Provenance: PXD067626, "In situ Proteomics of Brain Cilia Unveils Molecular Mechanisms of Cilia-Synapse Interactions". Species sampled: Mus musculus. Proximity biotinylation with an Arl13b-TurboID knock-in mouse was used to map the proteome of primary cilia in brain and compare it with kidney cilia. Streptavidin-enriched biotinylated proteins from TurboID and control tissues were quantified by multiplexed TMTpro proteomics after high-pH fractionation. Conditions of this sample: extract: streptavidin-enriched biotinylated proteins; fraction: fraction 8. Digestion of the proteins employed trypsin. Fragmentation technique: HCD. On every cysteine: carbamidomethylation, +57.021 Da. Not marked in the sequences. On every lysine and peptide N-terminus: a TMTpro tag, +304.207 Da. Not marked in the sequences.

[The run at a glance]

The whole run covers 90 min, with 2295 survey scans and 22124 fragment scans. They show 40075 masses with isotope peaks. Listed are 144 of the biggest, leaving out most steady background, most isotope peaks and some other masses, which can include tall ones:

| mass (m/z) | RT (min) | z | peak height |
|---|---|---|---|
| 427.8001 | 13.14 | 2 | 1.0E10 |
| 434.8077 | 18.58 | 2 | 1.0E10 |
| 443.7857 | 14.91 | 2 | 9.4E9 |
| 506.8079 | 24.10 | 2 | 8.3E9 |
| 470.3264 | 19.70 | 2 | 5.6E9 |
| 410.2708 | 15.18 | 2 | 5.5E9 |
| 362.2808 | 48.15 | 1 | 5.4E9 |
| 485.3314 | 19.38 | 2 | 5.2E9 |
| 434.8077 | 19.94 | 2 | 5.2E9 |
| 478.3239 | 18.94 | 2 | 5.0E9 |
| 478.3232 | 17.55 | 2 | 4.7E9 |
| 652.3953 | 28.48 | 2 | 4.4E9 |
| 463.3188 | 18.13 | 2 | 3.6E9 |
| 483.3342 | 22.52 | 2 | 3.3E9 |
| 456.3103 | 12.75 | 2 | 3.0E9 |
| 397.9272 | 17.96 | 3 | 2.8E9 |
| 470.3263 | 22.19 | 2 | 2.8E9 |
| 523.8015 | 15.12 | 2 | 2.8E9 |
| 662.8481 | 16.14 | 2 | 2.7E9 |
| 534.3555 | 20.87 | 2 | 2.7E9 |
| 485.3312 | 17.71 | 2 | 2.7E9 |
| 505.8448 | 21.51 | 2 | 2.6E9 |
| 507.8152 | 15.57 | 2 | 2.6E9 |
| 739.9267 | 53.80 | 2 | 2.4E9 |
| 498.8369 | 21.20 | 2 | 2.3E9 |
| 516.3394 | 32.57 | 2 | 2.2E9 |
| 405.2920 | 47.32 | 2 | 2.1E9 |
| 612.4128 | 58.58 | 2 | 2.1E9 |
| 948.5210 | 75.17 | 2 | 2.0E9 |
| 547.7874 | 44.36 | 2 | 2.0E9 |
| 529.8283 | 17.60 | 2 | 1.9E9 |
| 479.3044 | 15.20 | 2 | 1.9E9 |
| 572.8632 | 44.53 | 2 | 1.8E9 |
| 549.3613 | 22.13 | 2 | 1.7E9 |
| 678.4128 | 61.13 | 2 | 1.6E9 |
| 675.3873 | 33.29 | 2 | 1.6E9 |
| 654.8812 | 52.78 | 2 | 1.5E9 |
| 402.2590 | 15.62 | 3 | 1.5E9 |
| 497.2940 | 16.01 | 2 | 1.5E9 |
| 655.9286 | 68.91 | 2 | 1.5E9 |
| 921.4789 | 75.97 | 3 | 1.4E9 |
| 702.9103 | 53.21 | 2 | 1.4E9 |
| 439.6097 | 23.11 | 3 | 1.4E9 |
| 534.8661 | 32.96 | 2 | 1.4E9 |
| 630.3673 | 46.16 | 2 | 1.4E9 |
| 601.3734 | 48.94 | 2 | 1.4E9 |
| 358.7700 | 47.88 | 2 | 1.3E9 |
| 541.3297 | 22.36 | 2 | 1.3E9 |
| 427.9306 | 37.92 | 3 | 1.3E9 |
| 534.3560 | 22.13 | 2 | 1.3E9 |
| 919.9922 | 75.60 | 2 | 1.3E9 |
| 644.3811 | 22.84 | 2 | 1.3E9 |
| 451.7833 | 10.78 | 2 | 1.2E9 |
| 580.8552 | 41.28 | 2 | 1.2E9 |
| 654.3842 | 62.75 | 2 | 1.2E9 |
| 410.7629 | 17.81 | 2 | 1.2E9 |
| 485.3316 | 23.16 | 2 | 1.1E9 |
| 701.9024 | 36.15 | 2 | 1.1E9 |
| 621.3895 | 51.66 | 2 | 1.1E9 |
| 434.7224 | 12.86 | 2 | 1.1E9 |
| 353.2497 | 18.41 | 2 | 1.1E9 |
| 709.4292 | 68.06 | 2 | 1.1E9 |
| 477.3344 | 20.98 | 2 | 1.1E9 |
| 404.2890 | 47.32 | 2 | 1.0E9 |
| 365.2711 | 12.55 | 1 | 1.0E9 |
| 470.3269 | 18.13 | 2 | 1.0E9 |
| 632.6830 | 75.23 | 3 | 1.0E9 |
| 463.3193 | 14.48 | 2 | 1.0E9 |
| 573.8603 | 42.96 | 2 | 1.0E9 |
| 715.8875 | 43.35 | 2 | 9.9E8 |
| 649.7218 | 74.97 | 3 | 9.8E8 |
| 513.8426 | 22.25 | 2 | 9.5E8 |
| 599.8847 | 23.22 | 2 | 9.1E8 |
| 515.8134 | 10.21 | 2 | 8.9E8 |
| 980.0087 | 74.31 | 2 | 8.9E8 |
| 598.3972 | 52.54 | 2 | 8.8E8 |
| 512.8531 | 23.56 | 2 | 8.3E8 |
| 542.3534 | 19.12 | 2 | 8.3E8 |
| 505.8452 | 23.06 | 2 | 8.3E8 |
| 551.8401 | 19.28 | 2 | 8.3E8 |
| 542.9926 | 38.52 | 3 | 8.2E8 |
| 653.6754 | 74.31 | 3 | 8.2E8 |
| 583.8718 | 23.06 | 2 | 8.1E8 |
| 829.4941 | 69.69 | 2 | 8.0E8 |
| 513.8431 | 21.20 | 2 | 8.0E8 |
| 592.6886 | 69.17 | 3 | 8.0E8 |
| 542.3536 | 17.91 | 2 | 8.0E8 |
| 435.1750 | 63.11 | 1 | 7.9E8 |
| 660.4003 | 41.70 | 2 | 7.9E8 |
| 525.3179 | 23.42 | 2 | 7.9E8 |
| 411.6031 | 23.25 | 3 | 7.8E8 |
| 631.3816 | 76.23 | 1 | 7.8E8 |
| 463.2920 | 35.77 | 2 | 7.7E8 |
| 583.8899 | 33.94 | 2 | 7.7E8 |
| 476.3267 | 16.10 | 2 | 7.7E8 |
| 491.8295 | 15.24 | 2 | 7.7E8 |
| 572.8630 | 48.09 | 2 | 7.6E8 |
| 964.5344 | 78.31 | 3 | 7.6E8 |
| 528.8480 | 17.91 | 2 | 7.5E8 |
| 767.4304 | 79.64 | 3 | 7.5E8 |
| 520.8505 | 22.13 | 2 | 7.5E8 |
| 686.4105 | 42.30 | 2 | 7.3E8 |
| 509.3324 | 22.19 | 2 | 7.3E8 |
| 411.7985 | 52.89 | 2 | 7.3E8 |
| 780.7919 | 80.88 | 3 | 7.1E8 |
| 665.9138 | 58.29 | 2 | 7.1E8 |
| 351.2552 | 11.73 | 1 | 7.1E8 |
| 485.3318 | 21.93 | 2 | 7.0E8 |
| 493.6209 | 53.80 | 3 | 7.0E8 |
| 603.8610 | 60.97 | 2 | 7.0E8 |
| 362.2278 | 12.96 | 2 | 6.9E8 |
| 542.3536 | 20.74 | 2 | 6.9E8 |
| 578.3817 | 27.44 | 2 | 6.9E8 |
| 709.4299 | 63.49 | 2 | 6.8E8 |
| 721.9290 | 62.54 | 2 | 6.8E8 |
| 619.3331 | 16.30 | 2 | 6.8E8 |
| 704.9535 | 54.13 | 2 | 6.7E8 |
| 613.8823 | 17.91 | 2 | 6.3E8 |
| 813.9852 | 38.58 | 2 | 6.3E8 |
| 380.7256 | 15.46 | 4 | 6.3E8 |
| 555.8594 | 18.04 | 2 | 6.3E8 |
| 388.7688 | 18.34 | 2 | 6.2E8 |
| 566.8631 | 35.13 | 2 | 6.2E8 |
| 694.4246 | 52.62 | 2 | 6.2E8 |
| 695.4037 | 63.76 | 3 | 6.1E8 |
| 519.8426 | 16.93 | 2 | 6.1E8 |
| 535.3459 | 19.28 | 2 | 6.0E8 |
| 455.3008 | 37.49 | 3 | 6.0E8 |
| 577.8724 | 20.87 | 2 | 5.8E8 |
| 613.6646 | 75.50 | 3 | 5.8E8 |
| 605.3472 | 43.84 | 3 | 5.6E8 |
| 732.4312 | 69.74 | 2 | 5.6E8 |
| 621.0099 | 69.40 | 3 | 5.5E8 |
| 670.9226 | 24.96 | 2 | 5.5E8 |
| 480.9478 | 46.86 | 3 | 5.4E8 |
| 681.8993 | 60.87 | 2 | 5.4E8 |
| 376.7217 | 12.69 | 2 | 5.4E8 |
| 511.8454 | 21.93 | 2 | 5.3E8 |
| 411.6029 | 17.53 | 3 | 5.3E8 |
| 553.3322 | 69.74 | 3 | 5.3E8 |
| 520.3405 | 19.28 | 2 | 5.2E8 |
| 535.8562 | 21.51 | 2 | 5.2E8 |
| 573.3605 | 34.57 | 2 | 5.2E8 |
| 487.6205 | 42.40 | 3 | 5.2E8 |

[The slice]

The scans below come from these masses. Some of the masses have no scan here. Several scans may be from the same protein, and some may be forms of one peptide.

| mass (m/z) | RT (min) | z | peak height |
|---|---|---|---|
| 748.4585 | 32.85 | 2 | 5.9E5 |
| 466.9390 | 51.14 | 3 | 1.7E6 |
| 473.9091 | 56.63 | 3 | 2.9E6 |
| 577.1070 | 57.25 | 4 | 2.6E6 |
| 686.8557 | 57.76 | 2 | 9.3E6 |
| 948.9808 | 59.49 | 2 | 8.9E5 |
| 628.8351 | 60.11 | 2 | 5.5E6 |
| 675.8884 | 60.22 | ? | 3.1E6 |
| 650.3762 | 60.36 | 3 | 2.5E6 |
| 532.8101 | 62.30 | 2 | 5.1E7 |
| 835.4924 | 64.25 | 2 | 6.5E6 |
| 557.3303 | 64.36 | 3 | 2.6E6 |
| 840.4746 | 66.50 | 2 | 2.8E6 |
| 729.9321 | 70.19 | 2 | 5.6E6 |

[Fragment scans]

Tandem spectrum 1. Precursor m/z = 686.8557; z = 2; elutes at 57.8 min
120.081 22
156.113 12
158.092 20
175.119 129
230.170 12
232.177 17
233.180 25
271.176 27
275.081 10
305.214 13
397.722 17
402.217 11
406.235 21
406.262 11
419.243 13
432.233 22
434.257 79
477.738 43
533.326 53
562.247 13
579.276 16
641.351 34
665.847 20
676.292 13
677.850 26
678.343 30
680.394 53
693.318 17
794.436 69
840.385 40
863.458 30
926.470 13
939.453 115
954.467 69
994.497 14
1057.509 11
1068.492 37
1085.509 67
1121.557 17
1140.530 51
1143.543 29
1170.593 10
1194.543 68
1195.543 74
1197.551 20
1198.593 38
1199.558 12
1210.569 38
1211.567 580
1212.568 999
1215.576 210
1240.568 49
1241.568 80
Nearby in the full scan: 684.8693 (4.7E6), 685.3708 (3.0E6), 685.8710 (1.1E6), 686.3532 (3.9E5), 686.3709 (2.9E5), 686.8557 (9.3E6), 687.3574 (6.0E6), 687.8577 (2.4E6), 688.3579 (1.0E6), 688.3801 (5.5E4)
Assignments: {"immonium F": 120.081, "y1-17": 158.092, "y1": 175.119, "y2-17": 271.176, "whole tag": 305.214, "y3-17": 402.217, "a1": 406.262, "y3": 419.243, "b1": 434.257, "b2": 533.326, "y4-17": 562.247, "y4": 579.276, "y5-17": 676.292, "precursor-18^2": 677.850, "precursor-17^2": 678.343, "b3": 680.394, "y5": 693.318, "b4": 794.436, "y6": 840.385, "a5": 926.470, "y7": 939.453, "b5": 954.467, "a6": 1057.509, "b6": 1085.509, "a7": 1170.593, "b7": 1198.593}
Possible identities: {"EVFNCMLR": 0.99}

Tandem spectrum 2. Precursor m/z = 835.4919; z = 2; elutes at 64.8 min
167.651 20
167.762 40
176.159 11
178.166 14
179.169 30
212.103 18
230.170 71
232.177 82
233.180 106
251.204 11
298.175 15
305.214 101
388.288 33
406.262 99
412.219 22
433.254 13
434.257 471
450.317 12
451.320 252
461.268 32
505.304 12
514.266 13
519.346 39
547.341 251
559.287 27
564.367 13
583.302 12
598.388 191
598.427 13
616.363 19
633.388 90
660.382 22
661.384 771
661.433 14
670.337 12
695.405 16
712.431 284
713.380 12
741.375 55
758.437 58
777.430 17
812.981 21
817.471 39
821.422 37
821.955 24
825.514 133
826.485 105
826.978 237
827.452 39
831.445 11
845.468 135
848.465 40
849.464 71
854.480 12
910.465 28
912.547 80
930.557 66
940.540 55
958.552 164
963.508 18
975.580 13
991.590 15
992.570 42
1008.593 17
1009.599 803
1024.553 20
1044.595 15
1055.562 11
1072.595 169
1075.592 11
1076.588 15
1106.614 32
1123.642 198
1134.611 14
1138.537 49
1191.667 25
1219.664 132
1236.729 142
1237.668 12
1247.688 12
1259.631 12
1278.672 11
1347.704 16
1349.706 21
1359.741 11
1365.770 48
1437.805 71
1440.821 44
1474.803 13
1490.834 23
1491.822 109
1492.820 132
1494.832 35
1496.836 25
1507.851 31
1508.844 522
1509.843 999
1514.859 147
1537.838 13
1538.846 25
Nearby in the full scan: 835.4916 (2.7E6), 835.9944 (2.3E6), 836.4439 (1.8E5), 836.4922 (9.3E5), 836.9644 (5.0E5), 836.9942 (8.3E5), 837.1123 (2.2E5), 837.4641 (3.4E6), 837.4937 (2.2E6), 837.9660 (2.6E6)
Assignments: {"internal NP": 212.103, "internal PSL": 298.175, "whole tag": 305.214, "a1": 406.262, "internal LNPS": 412.219, "b1": 434.257, "y1": 451.320, "y6^2": 505.304, "a2": 519.346, "b2": 547.341, "internal PSLNF": 559.287, "y2": 598.388, "a3": 633.388, "b3": 661.384, "y3-17": 695.405, "y3": 712.431, "b4": 758.437, "a5": 817.471, "y4": 825.514, "precursor-18^2": 826.485, "precursor-17^2": 826.978, "b5-18": 827.452, "b5": 845.468, "y5": 912.547, "a6": 930.557, "b6-18": 940.540, "b6": 958.552, "y6-18": 991.590, "y6-17": 992.570, "y6": 1009.599, "a7": 1044.595, "b7-17": 1055.562, "b7": 1072.595, "y7-17": 1106.614, "y7": 1123.642, "a8": 1191.667, "b8": 1219.664, "y8": 1236.729}
Possible identities: {"ELNPSLNFK": 0.99}

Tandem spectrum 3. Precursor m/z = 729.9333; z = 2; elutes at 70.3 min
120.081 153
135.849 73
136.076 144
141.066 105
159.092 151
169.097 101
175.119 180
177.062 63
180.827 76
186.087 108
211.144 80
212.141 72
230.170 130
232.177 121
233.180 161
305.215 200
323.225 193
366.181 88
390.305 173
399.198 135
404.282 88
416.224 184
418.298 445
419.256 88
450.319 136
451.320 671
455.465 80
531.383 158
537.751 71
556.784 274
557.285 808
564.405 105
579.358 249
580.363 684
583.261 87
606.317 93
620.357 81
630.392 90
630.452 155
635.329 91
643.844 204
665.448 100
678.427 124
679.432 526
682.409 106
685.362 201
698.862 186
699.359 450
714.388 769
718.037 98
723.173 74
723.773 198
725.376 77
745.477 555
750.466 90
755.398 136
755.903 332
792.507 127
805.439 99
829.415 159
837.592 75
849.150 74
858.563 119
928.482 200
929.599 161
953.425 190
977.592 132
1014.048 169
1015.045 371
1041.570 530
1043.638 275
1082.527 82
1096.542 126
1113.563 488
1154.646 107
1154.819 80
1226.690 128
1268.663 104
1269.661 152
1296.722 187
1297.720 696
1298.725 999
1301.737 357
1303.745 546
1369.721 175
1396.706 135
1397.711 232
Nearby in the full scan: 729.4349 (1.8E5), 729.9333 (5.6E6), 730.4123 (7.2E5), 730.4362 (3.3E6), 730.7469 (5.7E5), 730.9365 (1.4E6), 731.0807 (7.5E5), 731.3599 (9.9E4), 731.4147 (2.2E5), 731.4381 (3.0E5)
Assignments: {"y1": 175.119, "whole tag": 305.215, "a1": 390.305, "y4-17": 399.198, "y4": 416.224, "b1": 418.298, "b2": 531.383, "b3": 630.452, "y7": 714.388, "b4": 745.477, "y8": 829.415, "b5": 858.563, "y9": 928.482, "b6": 929.599, "y10": 1041.570, "b7": 1043.638}
Possible identities: {"ILVDLANPSGR": 0.99}

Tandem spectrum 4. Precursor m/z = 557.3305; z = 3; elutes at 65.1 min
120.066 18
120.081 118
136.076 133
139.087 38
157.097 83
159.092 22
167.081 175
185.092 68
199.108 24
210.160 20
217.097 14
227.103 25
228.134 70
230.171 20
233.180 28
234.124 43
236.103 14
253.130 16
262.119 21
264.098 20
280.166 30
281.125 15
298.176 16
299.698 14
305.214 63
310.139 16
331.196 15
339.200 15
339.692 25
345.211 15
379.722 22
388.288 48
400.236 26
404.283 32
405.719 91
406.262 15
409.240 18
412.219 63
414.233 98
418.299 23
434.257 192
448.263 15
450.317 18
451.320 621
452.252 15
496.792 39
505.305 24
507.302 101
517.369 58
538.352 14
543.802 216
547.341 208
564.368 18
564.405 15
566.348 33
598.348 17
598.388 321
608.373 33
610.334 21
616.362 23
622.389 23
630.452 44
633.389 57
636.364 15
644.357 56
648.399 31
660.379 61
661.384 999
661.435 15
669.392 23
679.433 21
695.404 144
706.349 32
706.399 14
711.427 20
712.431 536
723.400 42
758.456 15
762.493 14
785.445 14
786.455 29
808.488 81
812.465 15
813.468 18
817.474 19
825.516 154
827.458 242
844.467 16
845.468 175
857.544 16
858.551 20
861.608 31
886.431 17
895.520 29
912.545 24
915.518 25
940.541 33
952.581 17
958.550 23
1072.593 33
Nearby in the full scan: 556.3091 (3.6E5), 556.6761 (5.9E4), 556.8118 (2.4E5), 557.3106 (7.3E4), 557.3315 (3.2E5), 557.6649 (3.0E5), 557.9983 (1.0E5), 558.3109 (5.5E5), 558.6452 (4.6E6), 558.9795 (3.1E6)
Same neutral mass as scan 2, at another charge and at about the same time. Recurring here: scan 2's b6, b7, y1, y2, y3, y4, y5 and y6^2.
Assignments: {"immonium F": 120.081, "internal PS-28": 157.097, "internal PS-18": 167.081, "internal PS": 185.092, "internal LN": 228.134, "internal NF-28": 234.124, "internal NF": 262.119, "internal PSL-18": 280.166, "internal PSL": 298.176, "y2^2": 299.698, "whole tag": 305.214, "a1": 406.262, "internal LNPS": 412.219, "b1": 434.257, "y5-17^2": 448.263, "y1": 451.320, "y6-17^2": 496.792, "y6^2": 505.305, "b2": 547.341, "y2": 598.388, "a3": 633.389, "b3-17": 644.357, "b3": 661.384, "y3-17": 695.404, "y3": 712.431, "y4-17": 808.488, "a5": 817.474, "y4": 825.516, "b5-18": 827.458, "b5": 845.468, "y5-17": 895.520, "y5": 912.545, "b6-18": 940.541, "b6": 958.550, "b7": 1072.593}
Possible identities: {"ELNPSLNFK": 0.99}

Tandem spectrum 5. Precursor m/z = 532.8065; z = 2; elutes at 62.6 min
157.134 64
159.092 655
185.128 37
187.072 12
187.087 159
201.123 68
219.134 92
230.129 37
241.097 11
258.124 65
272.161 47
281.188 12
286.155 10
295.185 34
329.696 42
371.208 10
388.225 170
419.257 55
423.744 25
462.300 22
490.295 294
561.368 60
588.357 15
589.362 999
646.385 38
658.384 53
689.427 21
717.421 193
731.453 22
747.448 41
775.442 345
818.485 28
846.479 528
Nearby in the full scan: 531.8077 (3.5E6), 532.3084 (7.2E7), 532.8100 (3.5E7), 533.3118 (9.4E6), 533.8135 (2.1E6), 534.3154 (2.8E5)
Assignments: {"internal AL-28": 157.134, "immonium W": 159.092, "internal AL": 185.128, "y2-18": 201.123, "y2": 219.134, "internal WA-28": 230.129, "internal WA": 258.124, "y3-18": 272.161, "internal VW": 286.155, "internal WAL": 371.208, "b1": 419.257, "a2": 462.300, "b2": 490.295, "a3": 561.368, "b3": 589.362, "a4": 747.448, "b4": 775.442, "a5": 818.485, "b5": 846.479}
Possible identities: {"NAVWALS": 0.98}

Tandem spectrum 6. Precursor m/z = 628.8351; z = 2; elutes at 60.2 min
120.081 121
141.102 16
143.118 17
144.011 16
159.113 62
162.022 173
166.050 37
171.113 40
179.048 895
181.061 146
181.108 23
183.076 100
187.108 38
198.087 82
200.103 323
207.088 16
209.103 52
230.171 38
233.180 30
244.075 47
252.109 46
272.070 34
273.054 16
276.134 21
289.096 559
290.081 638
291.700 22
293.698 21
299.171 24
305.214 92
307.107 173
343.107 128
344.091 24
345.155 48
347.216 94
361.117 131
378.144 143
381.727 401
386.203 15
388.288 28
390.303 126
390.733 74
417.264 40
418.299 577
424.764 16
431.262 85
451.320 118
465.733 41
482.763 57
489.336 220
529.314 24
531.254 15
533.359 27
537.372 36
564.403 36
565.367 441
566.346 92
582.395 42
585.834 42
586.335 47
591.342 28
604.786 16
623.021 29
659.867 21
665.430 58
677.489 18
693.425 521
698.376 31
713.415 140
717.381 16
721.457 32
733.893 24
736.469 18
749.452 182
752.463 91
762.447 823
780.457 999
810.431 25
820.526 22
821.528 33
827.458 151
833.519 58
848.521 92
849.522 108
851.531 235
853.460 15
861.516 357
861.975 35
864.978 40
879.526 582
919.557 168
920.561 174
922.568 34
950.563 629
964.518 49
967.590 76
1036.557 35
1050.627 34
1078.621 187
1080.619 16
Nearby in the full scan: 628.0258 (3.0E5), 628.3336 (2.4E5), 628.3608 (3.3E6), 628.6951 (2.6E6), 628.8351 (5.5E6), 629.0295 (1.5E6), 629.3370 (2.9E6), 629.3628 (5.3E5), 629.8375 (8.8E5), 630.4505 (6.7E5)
Assignments: {"immonium F": 120.081, "internal VA-28": 143.118, "internal SV-28": 159.113, "internal VA": 171.113, "y1": 179.048, "internal SV": 187.108, "internal AQ": 200.103, "internal FQ": 276.134, "y2-18": 289.096, "y2-17": 290.081, "internal VAQ": 299.171, "whole tag": 305.214, "y2": 307.107, "y3-17": 361.117, "y3": 378.144, "internal QSVA": 386.203, "a1": 390.303, "b1": 418.299, "a2": 537.372, "b2": 565.367, "a3": 665.430, "b3": 693.425, "a4": 752.463, "b4-18": 762.447, "b4": 780.457, "a5": 851.531, "b5-18": 861.516, "b5": 879.526, "a6": 922.568, "b6": 950.563, "a7": 1050.627, "b7": 1078.621}
Possible identities: {"LFQSVAQC": 0.99}

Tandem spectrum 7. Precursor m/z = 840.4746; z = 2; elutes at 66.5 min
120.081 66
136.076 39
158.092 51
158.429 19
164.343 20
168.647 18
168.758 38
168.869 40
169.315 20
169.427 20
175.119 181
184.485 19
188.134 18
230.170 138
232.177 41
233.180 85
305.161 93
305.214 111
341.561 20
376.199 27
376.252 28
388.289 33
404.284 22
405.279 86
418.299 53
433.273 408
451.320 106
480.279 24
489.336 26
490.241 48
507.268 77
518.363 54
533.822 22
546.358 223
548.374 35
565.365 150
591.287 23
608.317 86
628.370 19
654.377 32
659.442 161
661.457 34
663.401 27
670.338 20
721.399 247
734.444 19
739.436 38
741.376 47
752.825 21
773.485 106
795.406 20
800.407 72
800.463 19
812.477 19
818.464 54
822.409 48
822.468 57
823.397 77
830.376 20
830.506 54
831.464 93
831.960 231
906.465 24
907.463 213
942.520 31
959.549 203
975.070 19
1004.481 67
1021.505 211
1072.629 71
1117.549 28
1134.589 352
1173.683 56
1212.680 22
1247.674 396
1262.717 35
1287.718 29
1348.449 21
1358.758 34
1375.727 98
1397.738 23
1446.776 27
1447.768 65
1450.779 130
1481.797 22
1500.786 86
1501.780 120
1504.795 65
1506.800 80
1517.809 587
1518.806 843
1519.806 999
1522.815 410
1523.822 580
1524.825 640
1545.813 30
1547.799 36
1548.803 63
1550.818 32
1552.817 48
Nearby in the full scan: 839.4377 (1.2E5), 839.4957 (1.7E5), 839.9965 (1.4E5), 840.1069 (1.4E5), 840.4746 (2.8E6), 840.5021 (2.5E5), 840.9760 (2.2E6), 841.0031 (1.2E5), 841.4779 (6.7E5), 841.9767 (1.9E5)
Assignments: {"immonium F": 120.081, "y1-17": 158.092, "y1": 175.119, "y2-17": 305.161, "whole tag": 305.214, "y3-17": 376.199, "a1": 405.279, "b1": 433.273, "y5-17": 490.241, "y5": 507.268, "a2": 518.363, "b2": 546.358, "y6-17": 591.287, "y6": 608.317, "b3": 659.442, "y7": 721.399, "b4": 773.485, "b5": 830.506, "precursor-18^2": 831.464, "precursor-17^2": 831.960, "y9": 907.463, "b6-17": 942.520, "b6": 959.549, "y10-17": 1004.481, "y10": 1021.505, "b7": 1072.629, "y11": 1134.589, "b8": 1173.683, "b9-18": 1212.680, "y12": 1247.674, "b10": 1287.718, "b11": 1358.758}
Possible identities: {"QILNGELTGGAFR": 0.99}

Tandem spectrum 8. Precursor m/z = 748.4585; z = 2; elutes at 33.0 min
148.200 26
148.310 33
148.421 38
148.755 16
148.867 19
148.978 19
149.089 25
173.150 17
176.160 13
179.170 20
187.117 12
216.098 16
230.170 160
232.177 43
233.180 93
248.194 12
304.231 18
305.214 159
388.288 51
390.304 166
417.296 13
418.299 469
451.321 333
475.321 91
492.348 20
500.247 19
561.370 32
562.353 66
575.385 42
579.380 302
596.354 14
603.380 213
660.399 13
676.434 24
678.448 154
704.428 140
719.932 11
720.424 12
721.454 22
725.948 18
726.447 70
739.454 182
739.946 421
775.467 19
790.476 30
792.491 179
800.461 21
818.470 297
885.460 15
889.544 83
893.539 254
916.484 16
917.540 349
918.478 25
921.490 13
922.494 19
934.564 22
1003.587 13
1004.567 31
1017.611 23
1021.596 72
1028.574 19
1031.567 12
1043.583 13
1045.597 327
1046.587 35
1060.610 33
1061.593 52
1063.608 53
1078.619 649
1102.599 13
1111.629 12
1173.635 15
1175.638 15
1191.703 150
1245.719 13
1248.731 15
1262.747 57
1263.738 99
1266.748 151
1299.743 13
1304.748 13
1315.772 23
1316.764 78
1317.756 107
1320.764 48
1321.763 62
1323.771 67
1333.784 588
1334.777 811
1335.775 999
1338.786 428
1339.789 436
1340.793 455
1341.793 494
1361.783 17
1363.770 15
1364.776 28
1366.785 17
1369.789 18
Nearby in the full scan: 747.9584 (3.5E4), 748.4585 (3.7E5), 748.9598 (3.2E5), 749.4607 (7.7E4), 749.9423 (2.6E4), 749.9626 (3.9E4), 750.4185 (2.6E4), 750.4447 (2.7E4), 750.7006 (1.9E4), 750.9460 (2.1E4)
Assignments: {"internal TN": 216.098, "whole tag": 305.214, "a1": 390.304, "b1": 418.299, "y1": 451.321, "b2": 475.321, "y2-18": 561.370, "y2-17": 562.353, "a3": 575.385, "y2": 579.380, "b3": 603.380, "a4": 676.434, "y3": 678.448, "b4": 704.428, "precursor-18^2": 739.454, "precursor-17^2": 739.946, "y4-17": 775.467, "a5": 790.476, "y4": 792.491, "b5-18": 800.461, "b5": 818.470, "a6": 889.544, "y5": 893.539, "b6": 917.540, "y6-18": 1003.587, "y6-17": 1004.567, "y6": 1021.596, "b7-17": 1028.574, "b7": 1045.597, "y7-18": 1060.610, "y7-17": 1061.593, "y7": 1078.619}
Possible identities: {"IGQTNVQK": 0.99}

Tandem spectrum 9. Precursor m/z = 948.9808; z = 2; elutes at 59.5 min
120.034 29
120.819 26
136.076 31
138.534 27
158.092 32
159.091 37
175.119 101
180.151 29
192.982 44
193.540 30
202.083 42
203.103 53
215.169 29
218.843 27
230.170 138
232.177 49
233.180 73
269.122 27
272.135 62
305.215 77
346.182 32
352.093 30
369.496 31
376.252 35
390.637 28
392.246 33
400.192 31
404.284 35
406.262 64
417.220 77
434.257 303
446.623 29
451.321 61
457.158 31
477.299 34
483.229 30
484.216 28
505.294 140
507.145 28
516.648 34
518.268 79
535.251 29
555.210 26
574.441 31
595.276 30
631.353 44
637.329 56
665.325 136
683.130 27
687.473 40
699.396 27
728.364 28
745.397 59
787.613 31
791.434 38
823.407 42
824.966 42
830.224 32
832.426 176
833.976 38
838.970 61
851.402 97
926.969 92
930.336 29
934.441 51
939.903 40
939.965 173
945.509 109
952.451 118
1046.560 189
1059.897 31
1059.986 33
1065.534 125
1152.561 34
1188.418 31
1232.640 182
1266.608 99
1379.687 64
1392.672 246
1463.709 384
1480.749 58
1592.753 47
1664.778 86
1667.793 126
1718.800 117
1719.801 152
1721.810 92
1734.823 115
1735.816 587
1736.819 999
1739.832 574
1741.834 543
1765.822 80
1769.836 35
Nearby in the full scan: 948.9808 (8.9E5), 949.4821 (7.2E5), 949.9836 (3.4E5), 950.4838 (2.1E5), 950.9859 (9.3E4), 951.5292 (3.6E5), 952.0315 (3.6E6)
Assignments: {"y1-17": 158.092, "immonium W": 159.091, "y1": 175.119, "y2-17": 272.135, "whole tag": 305.215, "y3": 346.182, "y4-17": 400.192, "a1": 406.262, "y4": 417.220, "b1": 434.257, "a2": 477.299, "b2": 505.294, "y5": 518.268, "y6": 631.353, "a3": 637.329, "b3": 665.325, "y7-17": 728.364, "y7": 745.397, "a4": 823.407, "y8": 832.426, "b4": 851.402, "b5-18": 934.441, "y9": 945.509, "b5": 952.451, "y10": 1046.560, "b6": 1065.534, "b7": 1152.561, "y11": 1232.640, "b8": 1266.608, "b9": 1379.687, "y12": 1392.672, "y13": 1463.709, "b10": 1480.749}
Possible identities: {"EACWTISNITAGNR": 0.99}

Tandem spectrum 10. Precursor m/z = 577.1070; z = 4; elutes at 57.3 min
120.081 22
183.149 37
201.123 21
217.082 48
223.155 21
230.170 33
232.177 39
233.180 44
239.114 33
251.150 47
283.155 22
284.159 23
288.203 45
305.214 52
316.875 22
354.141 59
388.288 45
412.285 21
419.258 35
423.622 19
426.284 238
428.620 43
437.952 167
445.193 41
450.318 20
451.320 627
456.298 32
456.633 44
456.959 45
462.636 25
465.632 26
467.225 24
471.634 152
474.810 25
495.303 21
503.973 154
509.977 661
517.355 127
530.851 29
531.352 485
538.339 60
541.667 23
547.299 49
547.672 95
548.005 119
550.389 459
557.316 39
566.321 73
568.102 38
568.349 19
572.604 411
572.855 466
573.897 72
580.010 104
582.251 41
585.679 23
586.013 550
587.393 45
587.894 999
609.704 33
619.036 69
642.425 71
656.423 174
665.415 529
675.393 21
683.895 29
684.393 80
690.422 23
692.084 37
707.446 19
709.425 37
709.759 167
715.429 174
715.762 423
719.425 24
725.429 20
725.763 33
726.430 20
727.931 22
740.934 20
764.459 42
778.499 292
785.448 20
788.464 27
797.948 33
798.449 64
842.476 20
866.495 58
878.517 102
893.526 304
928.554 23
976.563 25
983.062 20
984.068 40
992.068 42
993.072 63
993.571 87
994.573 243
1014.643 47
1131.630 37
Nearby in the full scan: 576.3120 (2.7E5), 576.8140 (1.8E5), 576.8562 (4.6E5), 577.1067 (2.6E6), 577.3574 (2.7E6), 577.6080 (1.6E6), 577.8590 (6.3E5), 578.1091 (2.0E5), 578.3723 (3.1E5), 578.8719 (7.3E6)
Assignments: {"internal TD": 217.082, "internal LH-28": 223.155, "internal HT": 239.114, "internal LH": 251.150, "whole tag": 305.214, "internal HTD": 354.141, "b1": 419.258, "b2^2": 426.284, "b6^3": 437.952, "internal TDLD": 445.193, "y1": 451.320, "internal LHTD": 467.225, "b7^3": 471.634, "b3^2": 474.810, "b8^3": 509.977, "b4^2": 531.352, "b9^3": 547.672, "b9^3 M+1": 548.005, "y2": 550.389, "y7-18^2": 557.316, "y7^2": 566.321, "precursor-18^4": 572.604, "precursor-17^4": 572.855, "b10^3": 586.013, "b5^2": 587.894, "b11^3": 619.036, "b6^2": 656.423, "y3": 665.415, "y10^2": 727.931, "b8^2": 764.459, "y4": 778.499, "b10^2": 878.517, "y5": 893.526, "y6-18": 976.563, "y6": 994.573, "y7": 1131.630}
Possible identities: {"NKPILHTDLDVK": 0.99}

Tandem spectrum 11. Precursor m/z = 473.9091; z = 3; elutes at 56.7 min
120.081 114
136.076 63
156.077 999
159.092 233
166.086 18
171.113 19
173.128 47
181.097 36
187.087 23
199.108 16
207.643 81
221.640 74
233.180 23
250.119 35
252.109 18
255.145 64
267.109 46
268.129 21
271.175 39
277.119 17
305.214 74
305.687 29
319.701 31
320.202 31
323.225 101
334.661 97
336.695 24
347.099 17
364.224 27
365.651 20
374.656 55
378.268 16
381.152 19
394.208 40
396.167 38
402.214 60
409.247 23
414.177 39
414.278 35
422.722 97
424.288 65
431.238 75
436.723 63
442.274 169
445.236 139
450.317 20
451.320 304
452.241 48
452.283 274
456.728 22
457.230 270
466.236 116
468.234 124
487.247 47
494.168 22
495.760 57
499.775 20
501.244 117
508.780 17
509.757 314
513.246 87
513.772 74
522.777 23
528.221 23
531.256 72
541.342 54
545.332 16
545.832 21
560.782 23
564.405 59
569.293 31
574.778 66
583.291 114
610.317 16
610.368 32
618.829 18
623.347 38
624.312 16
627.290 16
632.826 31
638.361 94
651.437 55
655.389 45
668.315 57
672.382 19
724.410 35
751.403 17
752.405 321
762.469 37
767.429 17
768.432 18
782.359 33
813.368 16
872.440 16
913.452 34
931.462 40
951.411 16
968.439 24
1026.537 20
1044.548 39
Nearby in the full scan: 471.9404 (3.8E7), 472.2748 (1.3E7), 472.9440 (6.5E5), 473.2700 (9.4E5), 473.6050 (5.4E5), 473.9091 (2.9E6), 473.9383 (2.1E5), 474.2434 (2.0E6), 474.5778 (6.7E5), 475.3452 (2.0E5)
Assignments: {"immonium F": 120.081, "y1": 156.077, "immonium W": 159.092, "internal NH": 252.109, "y2": 255.145, "internal HE": 267.109, "internal EF": 277.119, "whole tag": 305.214, "y5^2": 334.661, "internal NHE": 381.152, "internal HEF-18": 396.167, "y3": 402.214, "internal HEF": 414.177, "a1": 424.288, "b4-17^2": 436.723, "b4^2": 445.236, "b1": 452.283, "precursor-17^3": 468.234, "b5-17^2": 501.244, "b5^2": 509.757, "y4-18": 513.246, "internal NHEF": 528.221, "y4": 531.256, "b6-17^2": 574.778, "b6^2": 583.291, "a2": 610.368, "b7-17^2": 624.312, "b7^2": 632.826, "b2": 638.361, "y5": 668.315, "a3": 724.410, "b3": 752.405, "y6": 782.359, "b4-17": 872.440, "y7-17": 951.411, "y7": 968.439}
Possible identities: {"FWNHEFVH": 0.99}

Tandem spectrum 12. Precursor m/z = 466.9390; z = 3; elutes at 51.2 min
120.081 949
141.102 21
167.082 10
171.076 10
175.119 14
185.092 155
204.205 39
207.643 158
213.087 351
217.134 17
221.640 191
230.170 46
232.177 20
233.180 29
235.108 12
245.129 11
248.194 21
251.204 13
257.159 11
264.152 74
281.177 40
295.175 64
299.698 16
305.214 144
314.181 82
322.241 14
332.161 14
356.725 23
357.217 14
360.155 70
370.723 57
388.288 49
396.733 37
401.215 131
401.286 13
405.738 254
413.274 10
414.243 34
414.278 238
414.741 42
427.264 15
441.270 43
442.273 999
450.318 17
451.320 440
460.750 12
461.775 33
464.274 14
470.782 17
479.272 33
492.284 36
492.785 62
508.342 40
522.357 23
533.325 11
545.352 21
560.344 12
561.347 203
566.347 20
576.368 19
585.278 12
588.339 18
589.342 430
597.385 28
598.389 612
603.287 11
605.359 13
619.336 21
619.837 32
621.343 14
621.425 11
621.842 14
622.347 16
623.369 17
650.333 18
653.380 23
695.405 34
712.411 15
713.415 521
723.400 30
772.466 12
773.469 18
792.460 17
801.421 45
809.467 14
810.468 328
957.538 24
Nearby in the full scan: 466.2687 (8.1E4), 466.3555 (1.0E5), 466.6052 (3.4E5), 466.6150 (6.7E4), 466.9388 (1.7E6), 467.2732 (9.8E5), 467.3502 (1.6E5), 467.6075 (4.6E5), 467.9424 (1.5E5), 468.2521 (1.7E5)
Assignments: none
Possible identities: no confident match

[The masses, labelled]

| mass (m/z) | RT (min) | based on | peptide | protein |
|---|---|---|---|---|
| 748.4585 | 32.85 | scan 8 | IGQTNVQK | Osbpl6 |
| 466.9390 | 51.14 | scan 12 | unassigned | - |
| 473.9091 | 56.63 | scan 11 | FWNHEFVH | Cnot1 |
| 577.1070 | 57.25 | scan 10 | NKPILHTDLDVK | Cnot1 |
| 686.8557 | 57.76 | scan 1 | EVFNCMLR | Cnot1 |
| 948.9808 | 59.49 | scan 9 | EACWTISNITAGNR | Kpna1 (or a close relative) |
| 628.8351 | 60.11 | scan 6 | LFQSVAQC | Cnot1 |
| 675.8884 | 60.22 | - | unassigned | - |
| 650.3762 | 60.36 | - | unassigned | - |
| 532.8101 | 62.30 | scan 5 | NAVWALS | Kpna1 (or a close relative) |
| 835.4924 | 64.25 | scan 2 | ELNPSLNFK | Cnot1 |
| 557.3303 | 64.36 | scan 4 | ELNPSLNFK | Cnot1 |
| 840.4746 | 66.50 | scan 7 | QILNGELTGGAFR | Osbpl6 |
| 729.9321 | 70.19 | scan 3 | ILVDLANPSGR | Plxna1 |

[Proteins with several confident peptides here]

- Scans 1, 2, 4, 6, 10 and 11: 5 peptides of CCR4-NOT transcription complex subunit 1 (Cnot1, Q6ZQ08). These scans cover residues 347-355, 885-892, 1206-1217, 2336-2343 and 2351-2358 of its 2375 residues.
- Scans 5 and 9: 2 peptides of Importin subunit alpha-5 (Kpna1, Q60960). These scans cover residues 231-237 and 357-370 of its 538 residues. Each could also come from a close relative.
- Scans 7 and 8: 2 peptides of Oxysterol-binding protein-related protein 6 (Osbpl6, Q8BXR9). These scans cover residues 78-85 and 565-577 of its 959 residues.